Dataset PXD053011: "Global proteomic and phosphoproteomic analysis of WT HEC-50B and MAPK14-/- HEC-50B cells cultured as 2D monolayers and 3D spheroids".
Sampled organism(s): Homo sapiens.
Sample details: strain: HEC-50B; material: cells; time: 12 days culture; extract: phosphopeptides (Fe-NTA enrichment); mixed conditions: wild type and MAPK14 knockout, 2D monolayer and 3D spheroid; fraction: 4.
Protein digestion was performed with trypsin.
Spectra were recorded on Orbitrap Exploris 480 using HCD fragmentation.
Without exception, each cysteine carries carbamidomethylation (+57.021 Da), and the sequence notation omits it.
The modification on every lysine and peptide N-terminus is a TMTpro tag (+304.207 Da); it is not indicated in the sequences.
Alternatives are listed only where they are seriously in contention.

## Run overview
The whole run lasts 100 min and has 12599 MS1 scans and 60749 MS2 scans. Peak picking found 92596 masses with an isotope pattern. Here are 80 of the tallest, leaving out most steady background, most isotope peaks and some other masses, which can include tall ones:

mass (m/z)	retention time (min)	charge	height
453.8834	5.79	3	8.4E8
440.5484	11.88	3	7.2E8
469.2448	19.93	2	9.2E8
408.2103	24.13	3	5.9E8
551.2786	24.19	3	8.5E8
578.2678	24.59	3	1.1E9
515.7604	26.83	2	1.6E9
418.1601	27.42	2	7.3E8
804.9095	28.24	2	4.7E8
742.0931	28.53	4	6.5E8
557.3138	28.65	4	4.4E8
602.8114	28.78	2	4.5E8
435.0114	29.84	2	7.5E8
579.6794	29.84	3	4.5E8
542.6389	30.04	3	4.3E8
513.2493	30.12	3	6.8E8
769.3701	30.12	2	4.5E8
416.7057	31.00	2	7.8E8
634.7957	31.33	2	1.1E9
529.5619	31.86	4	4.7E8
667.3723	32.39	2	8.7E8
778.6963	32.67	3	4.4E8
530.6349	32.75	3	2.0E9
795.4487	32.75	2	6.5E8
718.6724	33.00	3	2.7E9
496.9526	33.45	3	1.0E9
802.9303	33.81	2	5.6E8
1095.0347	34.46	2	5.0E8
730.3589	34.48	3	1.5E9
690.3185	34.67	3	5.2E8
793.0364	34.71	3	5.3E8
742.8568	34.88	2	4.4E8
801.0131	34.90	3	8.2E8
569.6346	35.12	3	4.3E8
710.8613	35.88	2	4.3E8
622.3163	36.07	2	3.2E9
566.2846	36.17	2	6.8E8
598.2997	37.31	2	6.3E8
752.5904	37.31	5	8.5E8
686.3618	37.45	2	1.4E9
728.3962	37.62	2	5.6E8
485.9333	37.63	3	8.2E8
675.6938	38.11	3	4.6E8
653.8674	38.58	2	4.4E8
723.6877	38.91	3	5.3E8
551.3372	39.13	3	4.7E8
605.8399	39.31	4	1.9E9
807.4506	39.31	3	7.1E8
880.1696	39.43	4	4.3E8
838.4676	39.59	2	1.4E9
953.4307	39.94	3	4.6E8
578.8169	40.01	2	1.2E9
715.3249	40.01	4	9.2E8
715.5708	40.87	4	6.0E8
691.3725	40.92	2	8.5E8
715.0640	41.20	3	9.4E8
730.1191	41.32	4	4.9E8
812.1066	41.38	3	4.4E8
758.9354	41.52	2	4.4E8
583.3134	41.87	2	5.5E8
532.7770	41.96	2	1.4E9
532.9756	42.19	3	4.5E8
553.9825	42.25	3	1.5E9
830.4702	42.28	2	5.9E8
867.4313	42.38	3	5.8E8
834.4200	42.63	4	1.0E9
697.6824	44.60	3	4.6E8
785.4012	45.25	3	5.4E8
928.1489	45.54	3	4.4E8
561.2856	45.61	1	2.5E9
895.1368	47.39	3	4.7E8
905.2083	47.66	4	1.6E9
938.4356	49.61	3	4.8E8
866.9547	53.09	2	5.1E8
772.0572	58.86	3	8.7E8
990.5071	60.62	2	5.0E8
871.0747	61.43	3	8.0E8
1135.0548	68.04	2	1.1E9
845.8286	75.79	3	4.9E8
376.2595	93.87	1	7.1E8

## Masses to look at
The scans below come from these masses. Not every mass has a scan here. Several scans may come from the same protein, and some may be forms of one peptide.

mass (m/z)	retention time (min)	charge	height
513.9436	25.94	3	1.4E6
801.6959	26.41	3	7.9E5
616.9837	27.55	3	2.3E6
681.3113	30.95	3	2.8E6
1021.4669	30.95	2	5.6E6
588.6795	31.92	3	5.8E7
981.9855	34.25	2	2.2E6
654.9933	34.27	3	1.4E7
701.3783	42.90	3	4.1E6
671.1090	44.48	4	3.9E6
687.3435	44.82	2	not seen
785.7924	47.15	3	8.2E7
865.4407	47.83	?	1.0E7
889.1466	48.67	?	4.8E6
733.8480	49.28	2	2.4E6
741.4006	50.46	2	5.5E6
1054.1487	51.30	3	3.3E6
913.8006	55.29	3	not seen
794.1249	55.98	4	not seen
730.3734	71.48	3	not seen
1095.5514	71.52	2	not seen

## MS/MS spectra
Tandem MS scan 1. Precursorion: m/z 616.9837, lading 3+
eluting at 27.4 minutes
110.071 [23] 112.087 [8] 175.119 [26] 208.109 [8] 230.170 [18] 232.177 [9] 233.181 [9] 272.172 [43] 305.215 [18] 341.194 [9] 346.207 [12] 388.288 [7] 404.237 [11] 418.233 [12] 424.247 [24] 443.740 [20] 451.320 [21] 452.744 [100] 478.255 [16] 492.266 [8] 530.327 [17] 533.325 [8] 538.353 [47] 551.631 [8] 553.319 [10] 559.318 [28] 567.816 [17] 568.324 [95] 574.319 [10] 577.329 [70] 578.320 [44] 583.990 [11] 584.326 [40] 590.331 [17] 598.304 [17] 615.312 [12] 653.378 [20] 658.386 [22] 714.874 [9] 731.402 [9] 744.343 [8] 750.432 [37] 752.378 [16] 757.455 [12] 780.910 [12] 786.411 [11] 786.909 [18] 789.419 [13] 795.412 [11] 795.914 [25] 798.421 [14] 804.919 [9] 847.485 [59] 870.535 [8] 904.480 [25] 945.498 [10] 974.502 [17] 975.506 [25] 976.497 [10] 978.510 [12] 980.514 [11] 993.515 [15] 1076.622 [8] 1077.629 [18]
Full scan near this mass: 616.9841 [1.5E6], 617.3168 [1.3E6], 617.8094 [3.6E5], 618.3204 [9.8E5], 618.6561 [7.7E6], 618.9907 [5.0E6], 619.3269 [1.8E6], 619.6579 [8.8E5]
Identified fragments: {"y1 +K": 451.32, "y2 +S": 538.35, "y3 +D": 653.38, "y4 +P": 750.43, "y5 +P": 847.49, "y5++": 424.25, "b3++ +RTE": 346.21, "b5++ +GS": 418.23, "b4-NH3": 731.40, "b6-H3PO4": 904.48, "b6-H3PO4++": 452.74, "p-H3PO4+++": 584.33, "imm(R-NH3)": 112.09, "tag ion": 305.22}
Proposed peptide: RTEGSS(+79.97)PPDSK
Posterior probability: 0.95
Could also be: none in contention
Protein: Isoform 3 of Ligand-dependent corepressor (LCOR, Q96JN0-3)

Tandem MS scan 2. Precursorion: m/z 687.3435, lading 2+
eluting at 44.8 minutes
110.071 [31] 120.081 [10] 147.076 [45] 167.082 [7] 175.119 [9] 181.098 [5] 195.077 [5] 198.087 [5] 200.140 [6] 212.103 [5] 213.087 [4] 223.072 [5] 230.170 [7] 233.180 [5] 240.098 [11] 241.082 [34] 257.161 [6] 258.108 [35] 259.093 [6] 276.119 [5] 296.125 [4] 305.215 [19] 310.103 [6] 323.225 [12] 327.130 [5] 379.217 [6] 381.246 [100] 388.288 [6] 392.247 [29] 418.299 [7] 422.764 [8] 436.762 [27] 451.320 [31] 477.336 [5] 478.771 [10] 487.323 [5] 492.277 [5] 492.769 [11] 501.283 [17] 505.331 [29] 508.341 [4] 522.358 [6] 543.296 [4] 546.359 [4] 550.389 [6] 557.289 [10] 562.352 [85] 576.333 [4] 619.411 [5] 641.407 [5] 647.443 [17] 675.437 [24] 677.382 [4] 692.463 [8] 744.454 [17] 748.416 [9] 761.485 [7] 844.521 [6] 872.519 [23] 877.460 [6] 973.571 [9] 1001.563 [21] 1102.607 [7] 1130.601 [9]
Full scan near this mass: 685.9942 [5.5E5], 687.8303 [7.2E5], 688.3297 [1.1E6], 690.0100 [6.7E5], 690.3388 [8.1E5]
Identified fragments: none
Proposed peptide: no peptide assigned

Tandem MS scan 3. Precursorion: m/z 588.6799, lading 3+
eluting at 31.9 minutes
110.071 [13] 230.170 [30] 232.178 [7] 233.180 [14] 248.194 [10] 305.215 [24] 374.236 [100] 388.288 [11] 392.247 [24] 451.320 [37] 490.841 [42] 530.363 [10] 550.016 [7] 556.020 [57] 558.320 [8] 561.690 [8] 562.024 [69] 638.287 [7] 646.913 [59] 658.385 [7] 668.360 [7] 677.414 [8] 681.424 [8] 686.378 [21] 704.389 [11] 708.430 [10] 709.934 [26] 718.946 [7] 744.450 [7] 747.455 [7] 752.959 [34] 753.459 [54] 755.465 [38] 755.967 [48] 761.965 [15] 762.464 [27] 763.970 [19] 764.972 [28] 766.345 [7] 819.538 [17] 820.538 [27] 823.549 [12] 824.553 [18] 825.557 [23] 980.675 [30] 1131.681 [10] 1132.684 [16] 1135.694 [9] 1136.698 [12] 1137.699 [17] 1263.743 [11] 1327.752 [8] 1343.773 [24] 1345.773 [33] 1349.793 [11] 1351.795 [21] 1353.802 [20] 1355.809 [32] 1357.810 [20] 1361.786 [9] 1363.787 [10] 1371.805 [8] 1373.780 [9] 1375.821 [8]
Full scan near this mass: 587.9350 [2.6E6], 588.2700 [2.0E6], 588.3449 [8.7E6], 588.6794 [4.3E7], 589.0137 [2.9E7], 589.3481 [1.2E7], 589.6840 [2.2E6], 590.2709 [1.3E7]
Identified fragments: {"y1 +K": 451.32, "y3 +PK": 980.68, "y3++": 490.84, "b1 +S": 392.25, "b4-H3PO4": 686.38, "b4-H2O": 766.35, "p-H3PO4+++": 556.02, "tag ion": 305.22}
Proposed peptide: SS(+79.97)QPPKK
Posterior probability: 0.50
Could also be: S(+79.97)SQPPKK (confidence 0.25); SS(+79.97)PQPKK (confidence 0.05)
Protein: Isoform 3 of Ligand-dependent corepressor (LCOR, Q96JN0-3), if the peptide is right

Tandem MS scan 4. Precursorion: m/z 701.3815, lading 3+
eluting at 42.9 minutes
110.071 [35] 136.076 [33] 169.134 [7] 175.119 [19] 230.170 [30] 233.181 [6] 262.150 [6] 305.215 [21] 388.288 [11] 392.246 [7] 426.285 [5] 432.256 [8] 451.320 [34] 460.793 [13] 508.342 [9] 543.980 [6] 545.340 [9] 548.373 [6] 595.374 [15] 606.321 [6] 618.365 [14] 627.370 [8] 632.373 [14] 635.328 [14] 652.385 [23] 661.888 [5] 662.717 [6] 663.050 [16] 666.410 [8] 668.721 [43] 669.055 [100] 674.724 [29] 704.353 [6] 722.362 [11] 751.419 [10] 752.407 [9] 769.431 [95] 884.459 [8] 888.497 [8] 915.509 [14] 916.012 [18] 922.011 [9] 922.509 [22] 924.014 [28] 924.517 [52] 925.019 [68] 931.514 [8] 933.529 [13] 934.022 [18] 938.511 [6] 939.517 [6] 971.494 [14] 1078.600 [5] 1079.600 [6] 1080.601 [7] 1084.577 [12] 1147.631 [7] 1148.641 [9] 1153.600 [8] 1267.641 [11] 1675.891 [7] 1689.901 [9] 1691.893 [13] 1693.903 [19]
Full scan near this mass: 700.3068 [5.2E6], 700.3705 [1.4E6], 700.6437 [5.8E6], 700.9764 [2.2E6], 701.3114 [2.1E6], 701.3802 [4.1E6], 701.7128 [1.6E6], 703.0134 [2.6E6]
Identified fragments: {"y1 +R": 175.12, "y2 +S": 262.15, "y4 +GI": 432.26, "y5 +L": 545.34, "y6 +S": 632.37, "y7 +H": 769.43, "y8 +D": 884.46, "y9 +S": 971.49, "y10 +L": 1084.58, "b2++ +KN": 426.29, "y7-H2O": 751.42, "y7-NH3": 752.41, "y11-H3PO4": 1153.60, "y12-H3PO4": 1267.64, "b3-H3PO4++": 460.79, "b6-H3PO4++": 618.37, "p-H3PO4+++": 668.72, "imm(H)": 110.07, "tag ion": 305.22, "p-H3PO4+++ isotope": 669.06}
Proposed peptide: KNS(+79.97)LSDHSLGISR
Posterior probability: 0.99
Could also be: none in contention
Protein: DNA-binding protein inhibitor ID-2 (ID2, Q02363)

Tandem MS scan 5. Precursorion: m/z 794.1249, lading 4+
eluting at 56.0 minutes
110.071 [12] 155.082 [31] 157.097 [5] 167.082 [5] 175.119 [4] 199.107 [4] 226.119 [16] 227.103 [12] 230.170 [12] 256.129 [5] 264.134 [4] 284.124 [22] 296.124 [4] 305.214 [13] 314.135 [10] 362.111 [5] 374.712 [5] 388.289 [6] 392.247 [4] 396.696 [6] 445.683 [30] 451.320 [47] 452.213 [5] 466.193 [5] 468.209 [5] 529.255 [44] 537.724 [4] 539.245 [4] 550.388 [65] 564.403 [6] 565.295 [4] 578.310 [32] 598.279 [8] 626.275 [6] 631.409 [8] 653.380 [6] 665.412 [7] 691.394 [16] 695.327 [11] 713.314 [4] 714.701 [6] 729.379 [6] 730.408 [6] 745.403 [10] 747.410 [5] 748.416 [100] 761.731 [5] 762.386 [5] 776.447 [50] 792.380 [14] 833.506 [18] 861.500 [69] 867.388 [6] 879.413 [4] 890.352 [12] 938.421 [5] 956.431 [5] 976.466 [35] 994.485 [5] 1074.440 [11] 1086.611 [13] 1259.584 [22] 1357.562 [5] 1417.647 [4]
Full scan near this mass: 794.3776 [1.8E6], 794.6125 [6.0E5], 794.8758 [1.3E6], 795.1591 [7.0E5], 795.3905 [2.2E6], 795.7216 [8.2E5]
Identified fragments: {"y1 +R": 175.12, "y4 +PPC": 529.26, "y7 +PPS(+79.97)": 890.35, "y7++": 445.68, "y9 +PS": 1074.44, "y9++": 537.72, "y12 +PGE": 1357.56, "b1 +S": 392.25, "b3 +GE": 578.31, "b4 +L": 691.39, "b5 +G": 748.42, "b6 +L": 861.50, "b9 +PGA": 1086.61, "y5-H3PO4": 598.28, "y6-H3PO4": 695.33, "y7-H3PO4": 792.38, "y7-H3PO4++": 396.70, "y8-H3PO4": 879.41, "y9-H3PO4": 976.47, "y12-H3PO4": 1259.58, "y14-H3PO4": 1417.65, "b5-H2O": 730.41, "a6": 833.51, "int(PG)": 155.08, "int(PE-CO)": 199.11, "int(PGA)": 226.12, "int(PE)": 227.10, "int(SAP)": 256.13, "int(PGE)": 284.12, "int(PES-H2O)": 296.12, "int(PES)": 314.14, "int(PPS(+79.97))": 362.11, "int(PGAPE)": 452.21, "int(PGEPS)": 468.21, "int(PGAPES)": 539.25, "tag ion": 305.21}
Proposed peptide: SGELGLPGAPESSTASAPGEPSPPS(+79.97)PPCR
Posterior probability: 0.99
Could also be: none in contention
Protein: DDB1- and CUL4-associated factor 10 (DCAF10, Q5QP82)

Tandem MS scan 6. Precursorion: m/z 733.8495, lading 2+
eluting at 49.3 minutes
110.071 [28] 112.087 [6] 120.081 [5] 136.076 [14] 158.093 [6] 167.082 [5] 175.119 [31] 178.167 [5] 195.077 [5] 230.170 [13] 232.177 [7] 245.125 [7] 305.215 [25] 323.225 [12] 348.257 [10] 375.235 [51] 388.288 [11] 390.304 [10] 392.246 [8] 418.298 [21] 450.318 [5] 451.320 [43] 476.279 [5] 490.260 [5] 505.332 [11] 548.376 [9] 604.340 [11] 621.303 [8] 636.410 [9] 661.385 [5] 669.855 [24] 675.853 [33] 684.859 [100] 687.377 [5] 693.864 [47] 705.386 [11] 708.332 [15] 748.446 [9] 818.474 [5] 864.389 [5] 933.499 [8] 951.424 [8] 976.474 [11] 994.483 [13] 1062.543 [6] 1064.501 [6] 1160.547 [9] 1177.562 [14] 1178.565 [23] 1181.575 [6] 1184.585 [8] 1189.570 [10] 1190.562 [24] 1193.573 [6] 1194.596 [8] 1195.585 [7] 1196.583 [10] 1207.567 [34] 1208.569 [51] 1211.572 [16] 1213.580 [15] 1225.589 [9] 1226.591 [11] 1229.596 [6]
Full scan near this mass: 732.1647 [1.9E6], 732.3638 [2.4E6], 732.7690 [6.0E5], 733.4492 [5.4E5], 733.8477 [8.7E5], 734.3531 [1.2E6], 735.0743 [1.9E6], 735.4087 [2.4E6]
Identified fragments: {"y1 +R": 175.12, "y3 +LS": 375.24, "y4 +D": 490.26, "y5 +M": 621.30, "y6 +S": 708.33, "b1 +L": 418.30, "b2 +S": 505.33, "y1-NH3": 158.09, "y2-NH3": 245.13, "y8-H3PO4": 864.39, "y9-H3PO4": 951.42, "b4-H3PO4": 661.39, "b7-H3PO4": 994.48, "b9-H3PO4": 1194.60, "a1": 390.30, "p-H3PO4++": 684.86, "imm(R-NH3)": 112.09, "tag ion": 305.22}
Proposed peptide: LSSS(+79.97)SMDLSR
Posterior probability: 0.65
Could also be: LSS(+79.97)SSMDLSR (confidence 0.30)
Localization is not certain.
Protein: Kinesin light chain 2 (KLC2, Q9H0B6)

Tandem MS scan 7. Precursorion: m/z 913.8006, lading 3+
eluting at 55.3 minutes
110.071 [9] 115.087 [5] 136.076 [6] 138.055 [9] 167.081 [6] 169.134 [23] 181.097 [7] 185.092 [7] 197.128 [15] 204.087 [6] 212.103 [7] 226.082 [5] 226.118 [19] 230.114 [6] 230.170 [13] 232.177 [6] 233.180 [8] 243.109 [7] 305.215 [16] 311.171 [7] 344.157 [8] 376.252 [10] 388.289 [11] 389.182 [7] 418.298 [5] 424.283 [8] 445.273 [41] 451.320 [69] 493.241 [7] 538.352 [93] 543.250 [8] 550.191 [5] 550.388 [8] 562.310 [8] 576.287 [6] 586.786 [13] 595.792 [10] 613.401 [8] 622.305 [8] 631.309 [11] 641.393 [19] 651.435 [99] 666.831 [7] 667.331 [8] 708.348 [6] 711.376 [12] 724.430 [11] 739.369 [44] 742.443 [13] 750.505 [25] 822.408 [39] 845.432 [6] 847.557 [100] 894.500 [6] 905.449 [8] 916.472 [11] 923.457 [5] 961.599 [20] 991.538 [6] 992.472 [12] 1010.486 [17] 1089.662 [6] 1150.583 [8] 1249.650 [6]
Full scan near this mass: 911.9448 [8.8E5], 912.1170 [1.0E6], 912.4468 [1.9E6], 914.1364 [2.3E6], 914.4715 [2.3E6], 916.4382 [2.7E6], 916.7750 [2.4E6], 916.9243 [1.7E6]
Identified fragments: {"y1 +K": 451.32, "y2 +S": 538.35, "y3 +L": 651.44, "y4 +V": 750.51, "y5 +P": 847.56, "y5++": 424.28, "y6 +N": 961.60, "y7 +Q": 1089.66, "b1 +A": 376.25, "b2 +S(+79.97)": 543.25, "b4 +PV": 739.37, "b2-H3PO4": 445.27, "b4-H3PO4": 641.39, "b5-H3PO4": 742.44, "b5-H2O": 822.41, "b6-H2O": 923.46, "b7-H3PO4": 1010.49, "a4": 711.38, "int(PV-CO)": 169.13, "int(PV)": 197.13, "int(NP)": 212.10, "int(TQ)": 230.11, "int(QN)": 243.11, "int(NPV)": 311.17, "int(TQN)": 344.16, "tag ion": 305.22}
Proposed peptide: AS(+79.97)PVTTS(+79.97)PTAATTQNPVLSK
Posterior probability: 0.80
Could also be: AS(+79.97)PVTT(+79.97)SPTAATTQNPVLSK (confidence 0.15)
Localization is not certain.
Protein: Isoform 3 of Ligand-dependent corepressor (LCOR, Q96JN0-3) (or a close relative)

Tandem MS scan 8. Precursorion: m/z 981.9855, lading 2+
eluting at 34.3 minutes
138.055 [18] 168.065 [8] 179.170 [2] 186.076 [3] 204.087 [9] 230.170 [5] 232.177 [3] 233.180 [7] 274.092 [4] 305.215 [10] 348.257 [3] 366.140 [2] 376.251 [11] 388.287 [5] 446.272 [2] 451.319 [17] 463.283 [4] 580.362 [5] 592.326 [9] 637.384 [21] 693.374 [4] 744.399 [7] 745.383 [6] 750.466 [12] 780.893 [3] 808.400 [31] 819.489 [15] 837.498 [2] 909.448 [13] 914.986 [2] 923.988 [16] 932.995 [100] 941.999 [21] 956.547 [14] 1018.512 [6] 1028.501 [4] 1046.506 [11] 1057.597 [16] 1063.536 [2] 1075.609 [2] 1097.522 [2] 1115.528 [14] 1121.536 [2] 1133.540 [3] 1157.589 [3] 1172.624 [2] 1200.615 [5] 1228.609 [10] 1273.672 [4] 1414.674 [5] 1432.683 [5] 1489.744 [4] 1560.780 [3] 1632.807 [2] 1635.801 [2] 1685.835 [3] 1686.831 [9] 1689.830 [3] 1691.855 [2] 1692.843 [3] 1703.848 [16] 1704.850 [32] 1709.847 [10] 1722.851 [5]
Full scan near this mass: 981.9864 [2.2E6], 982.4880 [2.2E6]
Identified fragments: {"y1 +K": 451.32, "y2 +E": 580.36, "y3 +G": 637.38, "y4 +I": 750.47, "b1 +A": 376.25, "b2 +S": 463.28, "b3 +E": 592.33, "b4 +T": 693.37, "b5 +D": 808.40, "b6 +T": 909.45, "b7 +H": 1046.51, "y5-H3PO4": 819.49, "y6-H3PO4": 956.55, "y7-H3PO4": 1057.60, "y8-H3PO4": 1172.62, "y9-H3PO4": 1273.67, "y11-H3PO4": 1489.74, "y11-H3PO4++": 745.38, "b7-H2O": 1028.50, "b8-H3PO4": 1115.53, "b9-H3PO4": 1228.61, "b11-H3PO4": 1414.67, "a1": 348.26, "a7": 1018.51, "p-H3PO4++": 933.00, "tag ion": 305.22}
Proposed peptide: ASETDTHS(+79.97)IGEK
Posterior probability: 0.99
Could also be: none in contention
Protein: BCL2/adenovirus E1B 19 kDa protein-interacting protein 3 (BNIP3, Q12983)

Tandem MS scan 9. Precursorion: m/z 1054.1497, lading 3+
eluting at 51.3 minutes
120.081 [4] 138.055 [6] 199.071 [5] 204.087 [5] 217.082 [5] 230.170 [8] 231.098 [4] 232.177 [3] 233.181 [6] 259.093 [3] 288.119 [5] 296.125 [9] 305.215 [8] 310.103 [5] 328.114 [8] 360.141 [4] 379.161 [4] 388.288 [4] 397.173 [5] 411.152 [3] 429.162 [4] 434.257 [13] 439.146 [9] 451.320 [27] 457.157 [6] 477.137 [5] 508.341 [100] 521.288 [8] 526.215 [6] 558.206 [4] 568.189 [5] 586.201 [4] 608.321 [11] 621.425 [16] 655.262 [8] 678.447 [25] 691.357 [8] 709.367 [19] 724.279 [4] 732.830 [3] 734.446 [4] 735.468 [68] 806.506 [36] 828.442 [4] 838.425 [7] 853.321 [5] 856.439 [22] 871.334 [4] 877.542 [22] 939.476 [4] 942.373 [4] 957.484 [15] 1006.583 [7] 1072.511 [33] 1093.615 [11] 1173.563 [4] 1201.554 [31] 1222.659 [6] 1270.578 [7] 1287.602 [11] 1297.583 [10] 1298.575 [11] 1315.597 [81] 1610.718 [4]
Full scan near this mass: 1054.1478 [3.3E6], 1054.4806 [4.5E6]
Identified fragments: {"y1 +K": 451.32, "y2 +G": 508.34, "y3 +I": 621.43, "y4 +G": 678.45, "y5 +G": 735.47, "y6 +A": 806.51, "y7 +A": 877.54, "y8 +E": 1006.58, "y9 +S": 1093.62, "y10 +E": 1222.66, "b1 +E": 434.26, "b2 +S": 521.29, "b3 +S": 608.32, "b4 +T": 709.37, "b5 +F": 856.44, "b6 +T": 957.48, "b7 +D": 1072.51, "b8 +E": 1201.55, "b9 +N": 1315.60, "b4-H2O": 691.36, "b5-H2O": 838.43, "b6-H2O": 939.48, "b9-H2O": 1297.58, "b9-NH3": 1298.58, "b12-H3PO4": 1610.72, "a5": 828.44, "a8": 1173.56, "a9": 1287.60, "int(TD-H2O)": 199.07, "int(TD)": 217.08, "int(ET)": 231.10, "int(EE)": 259.09, "int(SEA)": 288.12, "int(ETE)": 360.14, "imm(F)": 120.08, "tag ion": 305.22}
Proposed peptide: ESSTFTDENPS(+79.97)ETEESEAAGGIGK
Posterior probability: 0.80
Could also be: ESSTFTDENPSET(+79.97)EESEAAGGIGK (confidence 0.20)
Localization is not certain.
Protein: Isoform 3 of Ligand-dependent corepressor (LCOR, Q96JN0-3)

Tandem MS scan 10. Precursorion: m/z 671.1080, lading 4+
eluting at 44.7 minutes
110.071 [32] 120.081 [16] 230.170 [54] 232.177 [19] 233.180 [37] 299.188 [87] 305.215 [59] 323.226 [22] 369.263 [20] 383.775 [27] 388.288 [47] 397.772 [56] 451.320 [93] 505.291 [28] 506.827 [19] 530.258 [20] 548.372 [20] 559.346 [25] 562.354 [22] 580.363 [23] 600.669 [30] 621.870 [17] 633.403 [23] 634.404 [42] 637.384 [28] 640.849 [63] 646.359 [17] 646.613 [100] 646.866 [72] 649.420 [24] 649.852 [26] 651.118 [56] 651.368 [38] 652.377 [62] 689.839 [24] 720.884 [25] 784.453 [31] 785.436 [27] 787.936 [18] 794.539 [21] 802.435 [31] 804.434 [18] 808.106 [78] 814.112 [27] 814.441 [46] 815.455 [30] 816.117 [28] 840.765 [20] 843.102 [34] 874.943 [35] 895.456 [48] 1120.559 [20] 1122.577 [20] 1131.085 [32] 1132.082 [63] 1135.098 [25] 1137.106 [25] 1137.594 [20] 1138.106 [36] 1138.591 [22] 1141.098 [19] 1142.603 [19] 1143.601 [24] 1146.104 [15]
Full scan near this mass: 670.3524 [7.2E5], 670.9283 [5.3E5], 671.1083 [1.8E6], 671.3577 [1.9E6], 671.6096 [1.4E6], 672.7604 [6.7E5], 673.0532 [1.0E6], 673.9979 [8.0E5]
Identified fragments: {"y1 +K": 451.32, "y2 +E": 580.36, "y3 +G": 637.38, "y4 +F": 784.45, "y9++": 689.84, "b2 +GK": 794.54, "b2++": 397.77, "b5++ +PPE": 559.35, "b7++ +AD": 652.38, "b10++ +GVD": 787.94, "y2-H2O": 562.35, "y6-H3PO4++": 505.29, "y9-H3PO4++": 640.85, "y14-H3PO4++": 895.46, "p-H3PO4++++": 646.61, "imm(F)": 120.08, "tag ion": 305.22, "p-H3PO4++++ isotope": 646.87}
Proposed peptide: GKPPEADGVDRS(+79.97)FGEK
Posterior probability: 0.99
Could also be: none in contention
Protein: Tight junction protein 1 (TJP1, Q07157)

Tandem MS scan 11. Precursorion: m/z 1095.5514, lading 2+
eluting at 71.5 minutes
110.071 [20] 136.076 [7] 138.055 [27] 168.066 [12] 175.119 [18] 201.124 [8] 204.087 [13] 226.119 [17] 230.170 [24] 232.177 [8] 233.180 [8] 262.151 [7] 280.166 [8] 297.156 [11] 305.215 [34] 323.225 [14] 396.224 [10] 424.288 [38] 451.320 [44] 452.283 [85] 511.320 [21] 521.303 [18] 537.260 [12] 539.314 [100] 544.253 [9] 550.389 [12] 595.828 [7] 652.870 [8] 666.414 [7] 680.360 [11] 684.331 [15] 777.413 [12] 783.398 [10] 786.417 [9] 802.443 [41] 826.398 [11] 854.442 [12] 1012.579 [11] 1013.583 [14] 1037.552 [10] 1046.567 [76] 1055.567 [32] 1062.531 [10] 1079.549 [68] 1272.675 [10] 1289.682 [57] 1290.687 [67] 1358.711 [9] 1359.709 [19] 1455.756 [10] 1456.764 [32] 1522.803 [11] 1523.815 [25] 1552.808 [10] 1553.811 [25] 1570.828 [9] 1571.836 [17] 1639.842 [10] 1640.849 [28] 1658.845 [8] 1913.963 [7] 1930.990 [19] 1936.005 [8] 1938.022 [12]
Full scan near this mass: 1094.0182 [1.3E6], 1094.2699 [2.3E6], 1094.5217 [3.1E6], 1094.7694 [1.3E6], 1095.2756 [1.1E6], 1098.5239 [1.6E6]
Identified fragments: {"y1 +R": 175.12, "y2 +S": 262.15, "y5 +STS": 537.26, "y6 +F": 684.33, "y7 +V": 783.40, "y8 +A": 854.44, "y10 +PQ": 1079.55, "y12 +PL": 1289.68, "b1 +F": 452.28, "b2 +S": 539.31, "y10-NH3": 1062.53, "y13-H3PO4": 1358.71, "y14-H3PO4": 1455.76, "y15-H3PO4": 1552.81, "y16-H3PO4": 1639.84, "b2-H2O": 521.30, "b5-H3PO4": 802.44, "b7-H3PO4": 1012.58, "a1": 424.29, "a2": 511.32, "int(PQ)": 226.12, "int(PQA)": 297.16, "int(PQAV)": 396.22, "tag ion": 305.22, "b7-H3PO4 isotope": 1013.58, "y12 isotope": 1290.69, "y13-H3PO4 isotope": 1359.71, "y14-H3PO4 isotope": 1456.76, "y15-H3PO4 isotope": 1553.81, "y16-H3PO4 isotope": 1640.85}
Proposed peptide: FSPPS(+79.97)PLPQAVFSTSSR via the M+1 peak
Posterior probability: 0.98
Could also be: none in contention
Protein: Transcriptional enhancer factor TEF-5 (TEAD3, Q99594)

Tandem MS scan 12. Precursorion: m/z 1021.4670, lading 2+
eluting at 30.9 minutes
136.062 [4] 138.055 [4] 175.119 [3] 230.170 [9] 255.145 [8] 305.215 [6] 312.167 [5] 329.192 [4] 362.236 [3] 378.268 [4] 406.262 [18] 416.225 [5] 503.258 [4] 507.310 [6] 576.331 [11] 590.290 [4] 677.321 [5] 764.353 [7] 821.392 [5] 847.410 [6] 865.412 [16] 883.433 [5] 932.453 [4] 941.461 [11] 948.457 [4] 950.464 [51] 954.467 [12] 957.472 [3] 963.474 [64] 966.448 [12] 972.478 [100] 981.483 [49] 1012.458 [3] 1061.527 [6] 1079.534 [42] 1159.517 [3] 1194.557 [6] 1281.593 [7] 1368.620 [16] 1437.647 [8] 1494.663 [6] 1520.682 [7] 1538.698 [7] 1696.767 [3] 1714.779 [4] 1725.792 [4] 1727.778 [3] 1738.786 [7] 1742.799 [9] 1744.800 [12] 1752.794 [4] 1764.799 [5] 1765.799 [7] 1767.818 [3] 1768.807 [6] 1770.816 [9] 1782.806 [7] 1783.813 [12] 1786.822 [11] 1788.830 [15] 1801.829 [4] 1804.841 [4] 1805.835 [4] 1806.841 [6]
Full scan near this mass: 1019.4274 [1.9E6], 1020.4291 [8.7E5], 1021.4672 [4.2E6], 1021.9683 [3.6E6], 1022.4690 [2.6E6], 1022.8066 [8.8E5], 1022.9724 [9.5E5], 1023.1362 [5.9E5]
Identified fragments: {"y1 +R": 175.12, "y3 +GP": 329.19, "y4 +S": 416.23, "y5 +S": 503.26, "y6 +S": 590.29, "y7 +S": 677.32, "y8 +S": 764.35, "y10 +TT": 966.45, "y11 +L": 1079.53, "y12 +D": 1194.56, "y13 +S": 1281.59, "y14 +S": 1368.62, "b1 +T": 406.26, "b2 +T": 507.31, "y2-NH3": 255.15, "y3-NH3": 312.17, "y11-H2O": 1061.53, "y15-H3PO4": 1437.65, "y16-H3PO4": 1538.70, "b3-H3PO4": 576.33, "b8-H2O": 1159.52, "a1": 378.27, "p-H3PO4++": 972.48, "p-H2O++": 1012.46, "tag ion": 305.22}
Proposed peptide: TTS(+79.97)SSDLTTSSSSSGPR
Posterior probability: 0.98
Could also be: none in contention
Protein: DDB1- and CUL4-associated factor 10 (DCAF10, Q5QP82)

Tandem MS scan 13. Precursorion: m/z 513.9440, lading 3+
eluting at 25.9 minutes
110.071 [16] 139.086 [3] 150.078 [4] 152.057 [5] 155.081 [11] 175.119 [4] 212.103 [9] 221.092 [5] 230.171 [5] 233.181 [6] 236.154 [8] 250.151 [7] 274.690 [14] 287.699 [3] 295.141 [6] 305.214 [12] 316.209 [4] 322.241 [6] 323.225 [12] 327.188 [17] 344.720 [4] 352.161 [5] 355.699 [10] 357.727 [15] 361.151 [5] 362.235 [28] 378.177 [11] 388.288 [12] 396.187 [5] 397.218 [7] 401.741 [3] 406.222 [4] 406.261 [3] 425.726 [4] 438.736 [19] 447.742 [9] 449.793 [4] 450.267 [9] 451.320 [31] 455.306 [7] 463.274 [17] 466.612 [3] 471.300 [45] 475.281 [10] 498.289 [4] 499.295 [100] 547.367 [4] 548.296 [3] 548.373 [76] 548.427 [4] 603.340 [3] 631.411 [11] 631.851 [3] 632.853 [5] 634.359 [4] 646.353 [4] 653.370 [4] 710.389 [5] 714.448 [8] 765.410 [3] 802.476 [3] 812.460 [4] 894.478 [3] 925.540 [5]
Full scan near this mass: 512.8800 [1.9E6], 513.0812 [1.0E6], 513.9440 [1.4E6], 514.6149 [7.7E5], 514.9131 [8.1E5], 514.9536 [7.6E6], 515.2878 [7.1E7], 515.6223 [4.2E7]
Identified fragments: {"y1 +K": 451.32, "y2 +P": 548.37, "y2++": 274.69, "b1 +G": 362.24, "b2 +H": 499.30, "b2++": 250.15, "b4 +PG": 653.37, "b4++": 327.19, "b5 +G": 710.39, "b5++": 355.70, "b6++ +T": 406.22, "y3-H3PO4": 631.41, "y3-H3PO4++": 316.21, "b6-H2O++": 397.22, "b7-H3PO4": 894.48, "b7-H3PO4++": 447.74, "a2": 471.30, "int(PG)": 155.08, "int(PGG)": 212.10, "imm(H)": 110.07, "tag ion": 305.21}
Proposed peptide: GHPGGTT(+79.97)PK
Posterior probability: 0.98
Could also be: none in contention
Protein: Isoform 3 of Ligand-dependent corepressor (LCOR, Q96JN0-3)

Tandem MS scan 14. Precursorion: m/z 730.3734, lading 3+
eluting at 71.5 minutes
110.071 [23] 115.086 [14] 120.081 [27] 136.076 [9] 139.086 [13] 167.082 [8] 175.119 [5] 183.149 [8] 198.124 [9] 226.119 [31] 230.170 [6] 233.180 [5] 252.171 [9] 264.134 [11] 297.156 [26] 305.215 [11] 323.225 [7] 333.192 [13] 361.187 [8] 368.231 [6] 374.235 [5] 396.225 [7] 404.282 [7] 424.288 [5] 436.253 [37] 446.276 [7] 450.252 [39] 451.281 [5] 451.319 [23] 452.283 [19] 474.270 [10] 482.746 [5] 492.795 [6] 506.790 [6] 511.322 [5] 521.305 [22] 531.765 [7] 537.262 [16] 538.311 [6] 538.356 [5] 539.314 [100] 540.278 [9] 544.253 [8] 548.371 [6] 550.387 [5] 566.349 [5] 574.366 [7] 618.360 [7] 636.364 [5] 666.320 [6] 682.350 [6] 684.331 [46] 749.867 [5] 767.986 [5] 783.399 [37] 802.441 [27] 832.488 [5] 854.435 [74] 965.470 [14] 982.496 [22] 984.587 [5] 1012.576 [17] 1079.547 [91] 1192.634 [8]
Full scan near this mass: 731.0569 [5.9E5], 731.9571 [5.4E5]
Identified fragments: {"y1 +R": 175.12, "y5": 537.26, "y6 +F": 684.33, "y7 +V": 783.40, "y8 +A": 854.44, "y9 +Q": 982.50, "y10 +P": 1079.55, "y10++": 540.28, "y11 +L": 1192.63, "b1 +F": 452.28, "b2 +S": 539.31, "b3 +P": 636.36, "y6-H2O": 666.32, "y9-NH3": 965.47, "y9-H2O++": 482.75, "y10-NH3++": 531.77, "b2-H2O": 521.31, "b3-H2O": 618.36, "b5-H3PO4": 802.44, "b7-H3PO4": 1012.58, "a1": 424.29, "a2": 511.32, "int(PQ-CO)": 198.12, "int(PQ)": 226.12, "int(PQA)": 297.16, "int(PQAV)": 396.23, "int(PLPQ)": 436.25, "imm(F)": 120.08, "tag ion": 305.22}
Proposed peptide: FSPPS(+79.97)PLPQAVFSTSSR
Posterior probability: 0.99
Could also be: none in contention
Protein: Transcriptional enhancer factor TEF-5 (TEAD3, Q99594)

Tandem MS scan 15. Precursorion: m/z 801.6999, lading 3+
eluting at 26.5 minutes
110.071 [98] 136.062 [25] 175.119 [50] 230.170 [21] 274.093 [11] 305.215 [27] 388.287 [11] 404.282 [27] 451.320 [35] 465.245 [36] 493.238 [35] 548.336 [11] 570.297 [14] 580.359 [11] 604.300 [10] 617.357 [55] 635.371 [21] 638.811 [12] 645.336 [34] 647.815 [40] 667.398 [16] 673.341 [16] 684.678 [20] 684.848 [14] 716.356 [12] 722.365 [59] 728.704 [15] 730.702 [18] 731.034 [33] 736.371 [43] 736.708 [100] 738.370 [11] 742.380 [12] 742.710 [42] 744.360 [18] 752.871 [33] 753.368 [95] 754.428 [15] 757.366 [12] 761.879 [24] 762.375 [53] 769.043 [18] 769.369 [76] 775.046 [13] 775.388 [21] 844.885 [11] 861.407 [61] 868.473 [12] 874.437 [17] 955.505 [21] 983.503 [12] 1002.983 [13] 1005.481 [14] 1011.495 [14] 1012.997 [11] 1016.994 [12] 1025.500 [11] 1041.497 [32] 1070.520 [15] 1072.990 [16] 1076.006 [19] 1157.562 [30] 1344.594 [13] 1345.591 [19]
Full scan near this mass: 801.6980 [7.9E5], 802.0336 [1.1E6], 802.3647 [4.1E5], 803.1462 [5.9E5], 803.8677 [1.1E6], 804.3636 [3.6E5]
Identified fragments: {"y1 +K": 451.32, "y2 +E": 580.36, "y3 +S": 667.40, "y4 +S": 754.43, "y5 +N": 868.47, "y6 +S": 955.51, "y7 +D": 1070.52, "y8 +S": 1157.56, "y9++ +H": 647.82, "y12++ +PCH": 844.89, "b1 +V": 404.28, "b3 +SG": 548.34, "y9-H2O++": 638.81, "b4-H3PO4": 617.36, "b6-H3PO4": 874.44, "b7-H3PO4": 1011.50, "p-H3PO4+++": 769.04, "imm(H)": 110.07, "tag ion": 305.22}
Proposed peptide: VSGS(+79.97)PCHHSDSNSSEK
Posterior probability: 0.98
Could also be: none in contention
Protein: DDB1- and CUL4-associated factor 10 (DCAF10, Q5QP82)

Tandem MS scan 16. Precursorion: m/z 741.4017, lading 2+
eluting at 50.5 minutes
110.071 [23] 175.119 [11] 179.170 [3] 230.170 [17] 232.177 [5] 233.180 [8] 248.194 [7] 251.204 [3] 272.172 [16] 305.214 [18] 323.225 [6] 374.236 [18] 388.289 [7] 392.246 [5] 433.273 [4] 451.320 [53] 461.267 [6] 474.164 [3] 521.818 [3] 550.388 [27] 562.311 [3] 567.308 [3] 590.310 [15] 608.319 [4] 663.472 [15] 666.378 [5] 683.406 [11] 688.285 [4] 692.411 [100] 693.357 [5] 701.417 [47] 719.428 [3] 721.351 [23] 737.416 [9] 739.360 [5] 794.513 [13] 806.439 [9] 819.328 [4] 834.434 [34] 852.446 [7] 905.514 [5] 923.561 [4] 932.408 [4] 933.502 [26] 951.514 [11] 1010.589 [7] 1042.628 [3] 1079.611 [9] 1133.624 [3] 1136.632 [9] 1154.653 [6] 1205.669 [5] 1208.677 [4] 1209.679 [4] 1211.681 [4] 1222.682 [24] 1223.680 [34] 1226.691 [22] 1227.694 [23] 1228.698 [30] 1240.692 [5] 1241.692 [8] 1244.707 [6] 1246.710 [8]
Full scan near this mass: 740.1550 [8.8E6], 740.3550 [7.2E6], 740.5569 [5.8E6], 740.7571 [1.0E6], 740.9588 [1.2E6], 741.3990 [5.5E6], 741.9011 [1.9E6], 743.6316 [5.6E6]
Identified fragments: {"y1 +K": 451.32, "y2 +V": 550.39, "y3 +L": 663.47, "y4 +M": 794.51, "y5 +E": 923.56, "y6 +S": 1010.59, "b3 +S(+79.97)SE": 688.29, "b4 +M": 819.33, "b5 +L": 932.41, "b2-H3PO4": 461.27, "b3-H3PO4": 590.31, "b4-H3PO4": 721.35, "b5-H3PO4": 834.43, "b6-H3PO4": 933.50, "p-H3PO4++": 692.41, "tag ion": 305.21}
Proposed peptide: S(+79.97)SEMLVK
Posterior probability: 0.70
Could also be: SS(+79.97)EMLVK (confidence 0.25)
Localization is not certain.
Protein: Kinesin light chain 2 (KLC2, Q9H0B6)

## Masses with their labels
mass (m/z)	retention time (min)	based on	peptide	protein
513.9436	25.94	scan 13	GHPGGTT(+79.97)PK	LCOR
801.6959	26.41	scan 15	VSGS(+79.97)PCHHSDSNSSEK	DCAF10
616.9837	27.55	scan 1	RTEGSS(+79.97)PPDSK	LCOR
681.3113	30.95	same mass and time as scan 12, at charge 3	TTS(+79.97)SSDLTTSSSSSGPR	DCAF10
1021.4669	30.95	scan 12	TTS(+79.97)SSDLTTSSSSSGPR	DCAF10
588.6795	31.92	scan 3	SS(+79.97)QPPKK (only a guess)	LCOR, if the peptide is right
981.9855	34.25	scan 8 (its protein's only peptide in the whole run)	ASETDTHS(+79.97)IGEK	BNIP3 (rests on one peptide)
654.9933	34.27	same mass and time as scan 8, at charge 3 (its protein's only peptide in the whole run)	ASETDTHS(+79.97)IGEK	BNIP3 (rests on one peptide)
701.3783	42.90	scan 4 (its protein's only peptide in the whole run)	KNS(+79.97)LSDHSLGISR	ID2 (rests on one peptide)
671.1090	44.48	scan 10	GKPPEADGVDRS(+79.97)FGEK	TJP1
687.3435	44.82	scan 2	unknown	-
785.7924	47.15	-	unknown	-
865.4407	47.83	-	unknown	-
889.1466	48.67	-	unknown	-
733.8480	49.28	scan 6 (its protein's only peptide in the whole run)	LSSS(+79.97)SMDLSR (site uncertain)	KLC2 (rests on one peptide)
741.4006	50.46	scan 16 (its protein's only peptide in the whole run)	S(+79.97)SEMLVK (site uncertain)	KLC2 (rests on one peptide)
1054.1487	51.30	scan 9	ESSTFTDENPS(+79.97)ETEESEAAGGIGK (site uncertain)	LCOR
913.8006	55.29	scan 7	AS(+79.97)PVTTS(+79.97)PTAATTQNPVLSK (site uncertain)	LCOR (or a close relative)
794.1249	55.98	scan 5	SGELGLPGAPESSTASAPGEPSPPS(+79.97)PPCR	DCAF10
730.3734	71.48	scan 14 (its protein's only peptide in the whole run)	FSPPS(+79.97)PLPQAVFSTSSR	TEAD3 (rests on one peptide)
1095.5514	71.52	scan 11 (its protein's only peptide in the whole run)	FSPPS(+79.97)PLPQAVFSTSSR via the M+1 peak	TEAD3 (rests on one peptide)

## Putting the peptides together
- Scans 1, 7, 9 and 13: 4 peptides of Isoform 3 of Ligand-dependent corepressor (LCOR, Q96JN0-3). These scans cover residues 36-55, 749-772, 860-868 and 1401-1411 of its 1557 residues. 1 of the peptides could also come from a close relative. Scan 3 may belong here too.
- Scans 5, 12 and 15: 3 peptides of DDB1- and CUL4-associated factor 10 (DCAF10, Q5QP82). These scans cover residues 68-96 and 347-379 of its 559 residues.
- Scans 6 and 16: 2 peptides of Kinesin light chain 2 (KLC2, Q9H0B6). These scans cover residues 556-562 and 607-616 of its 622 residues.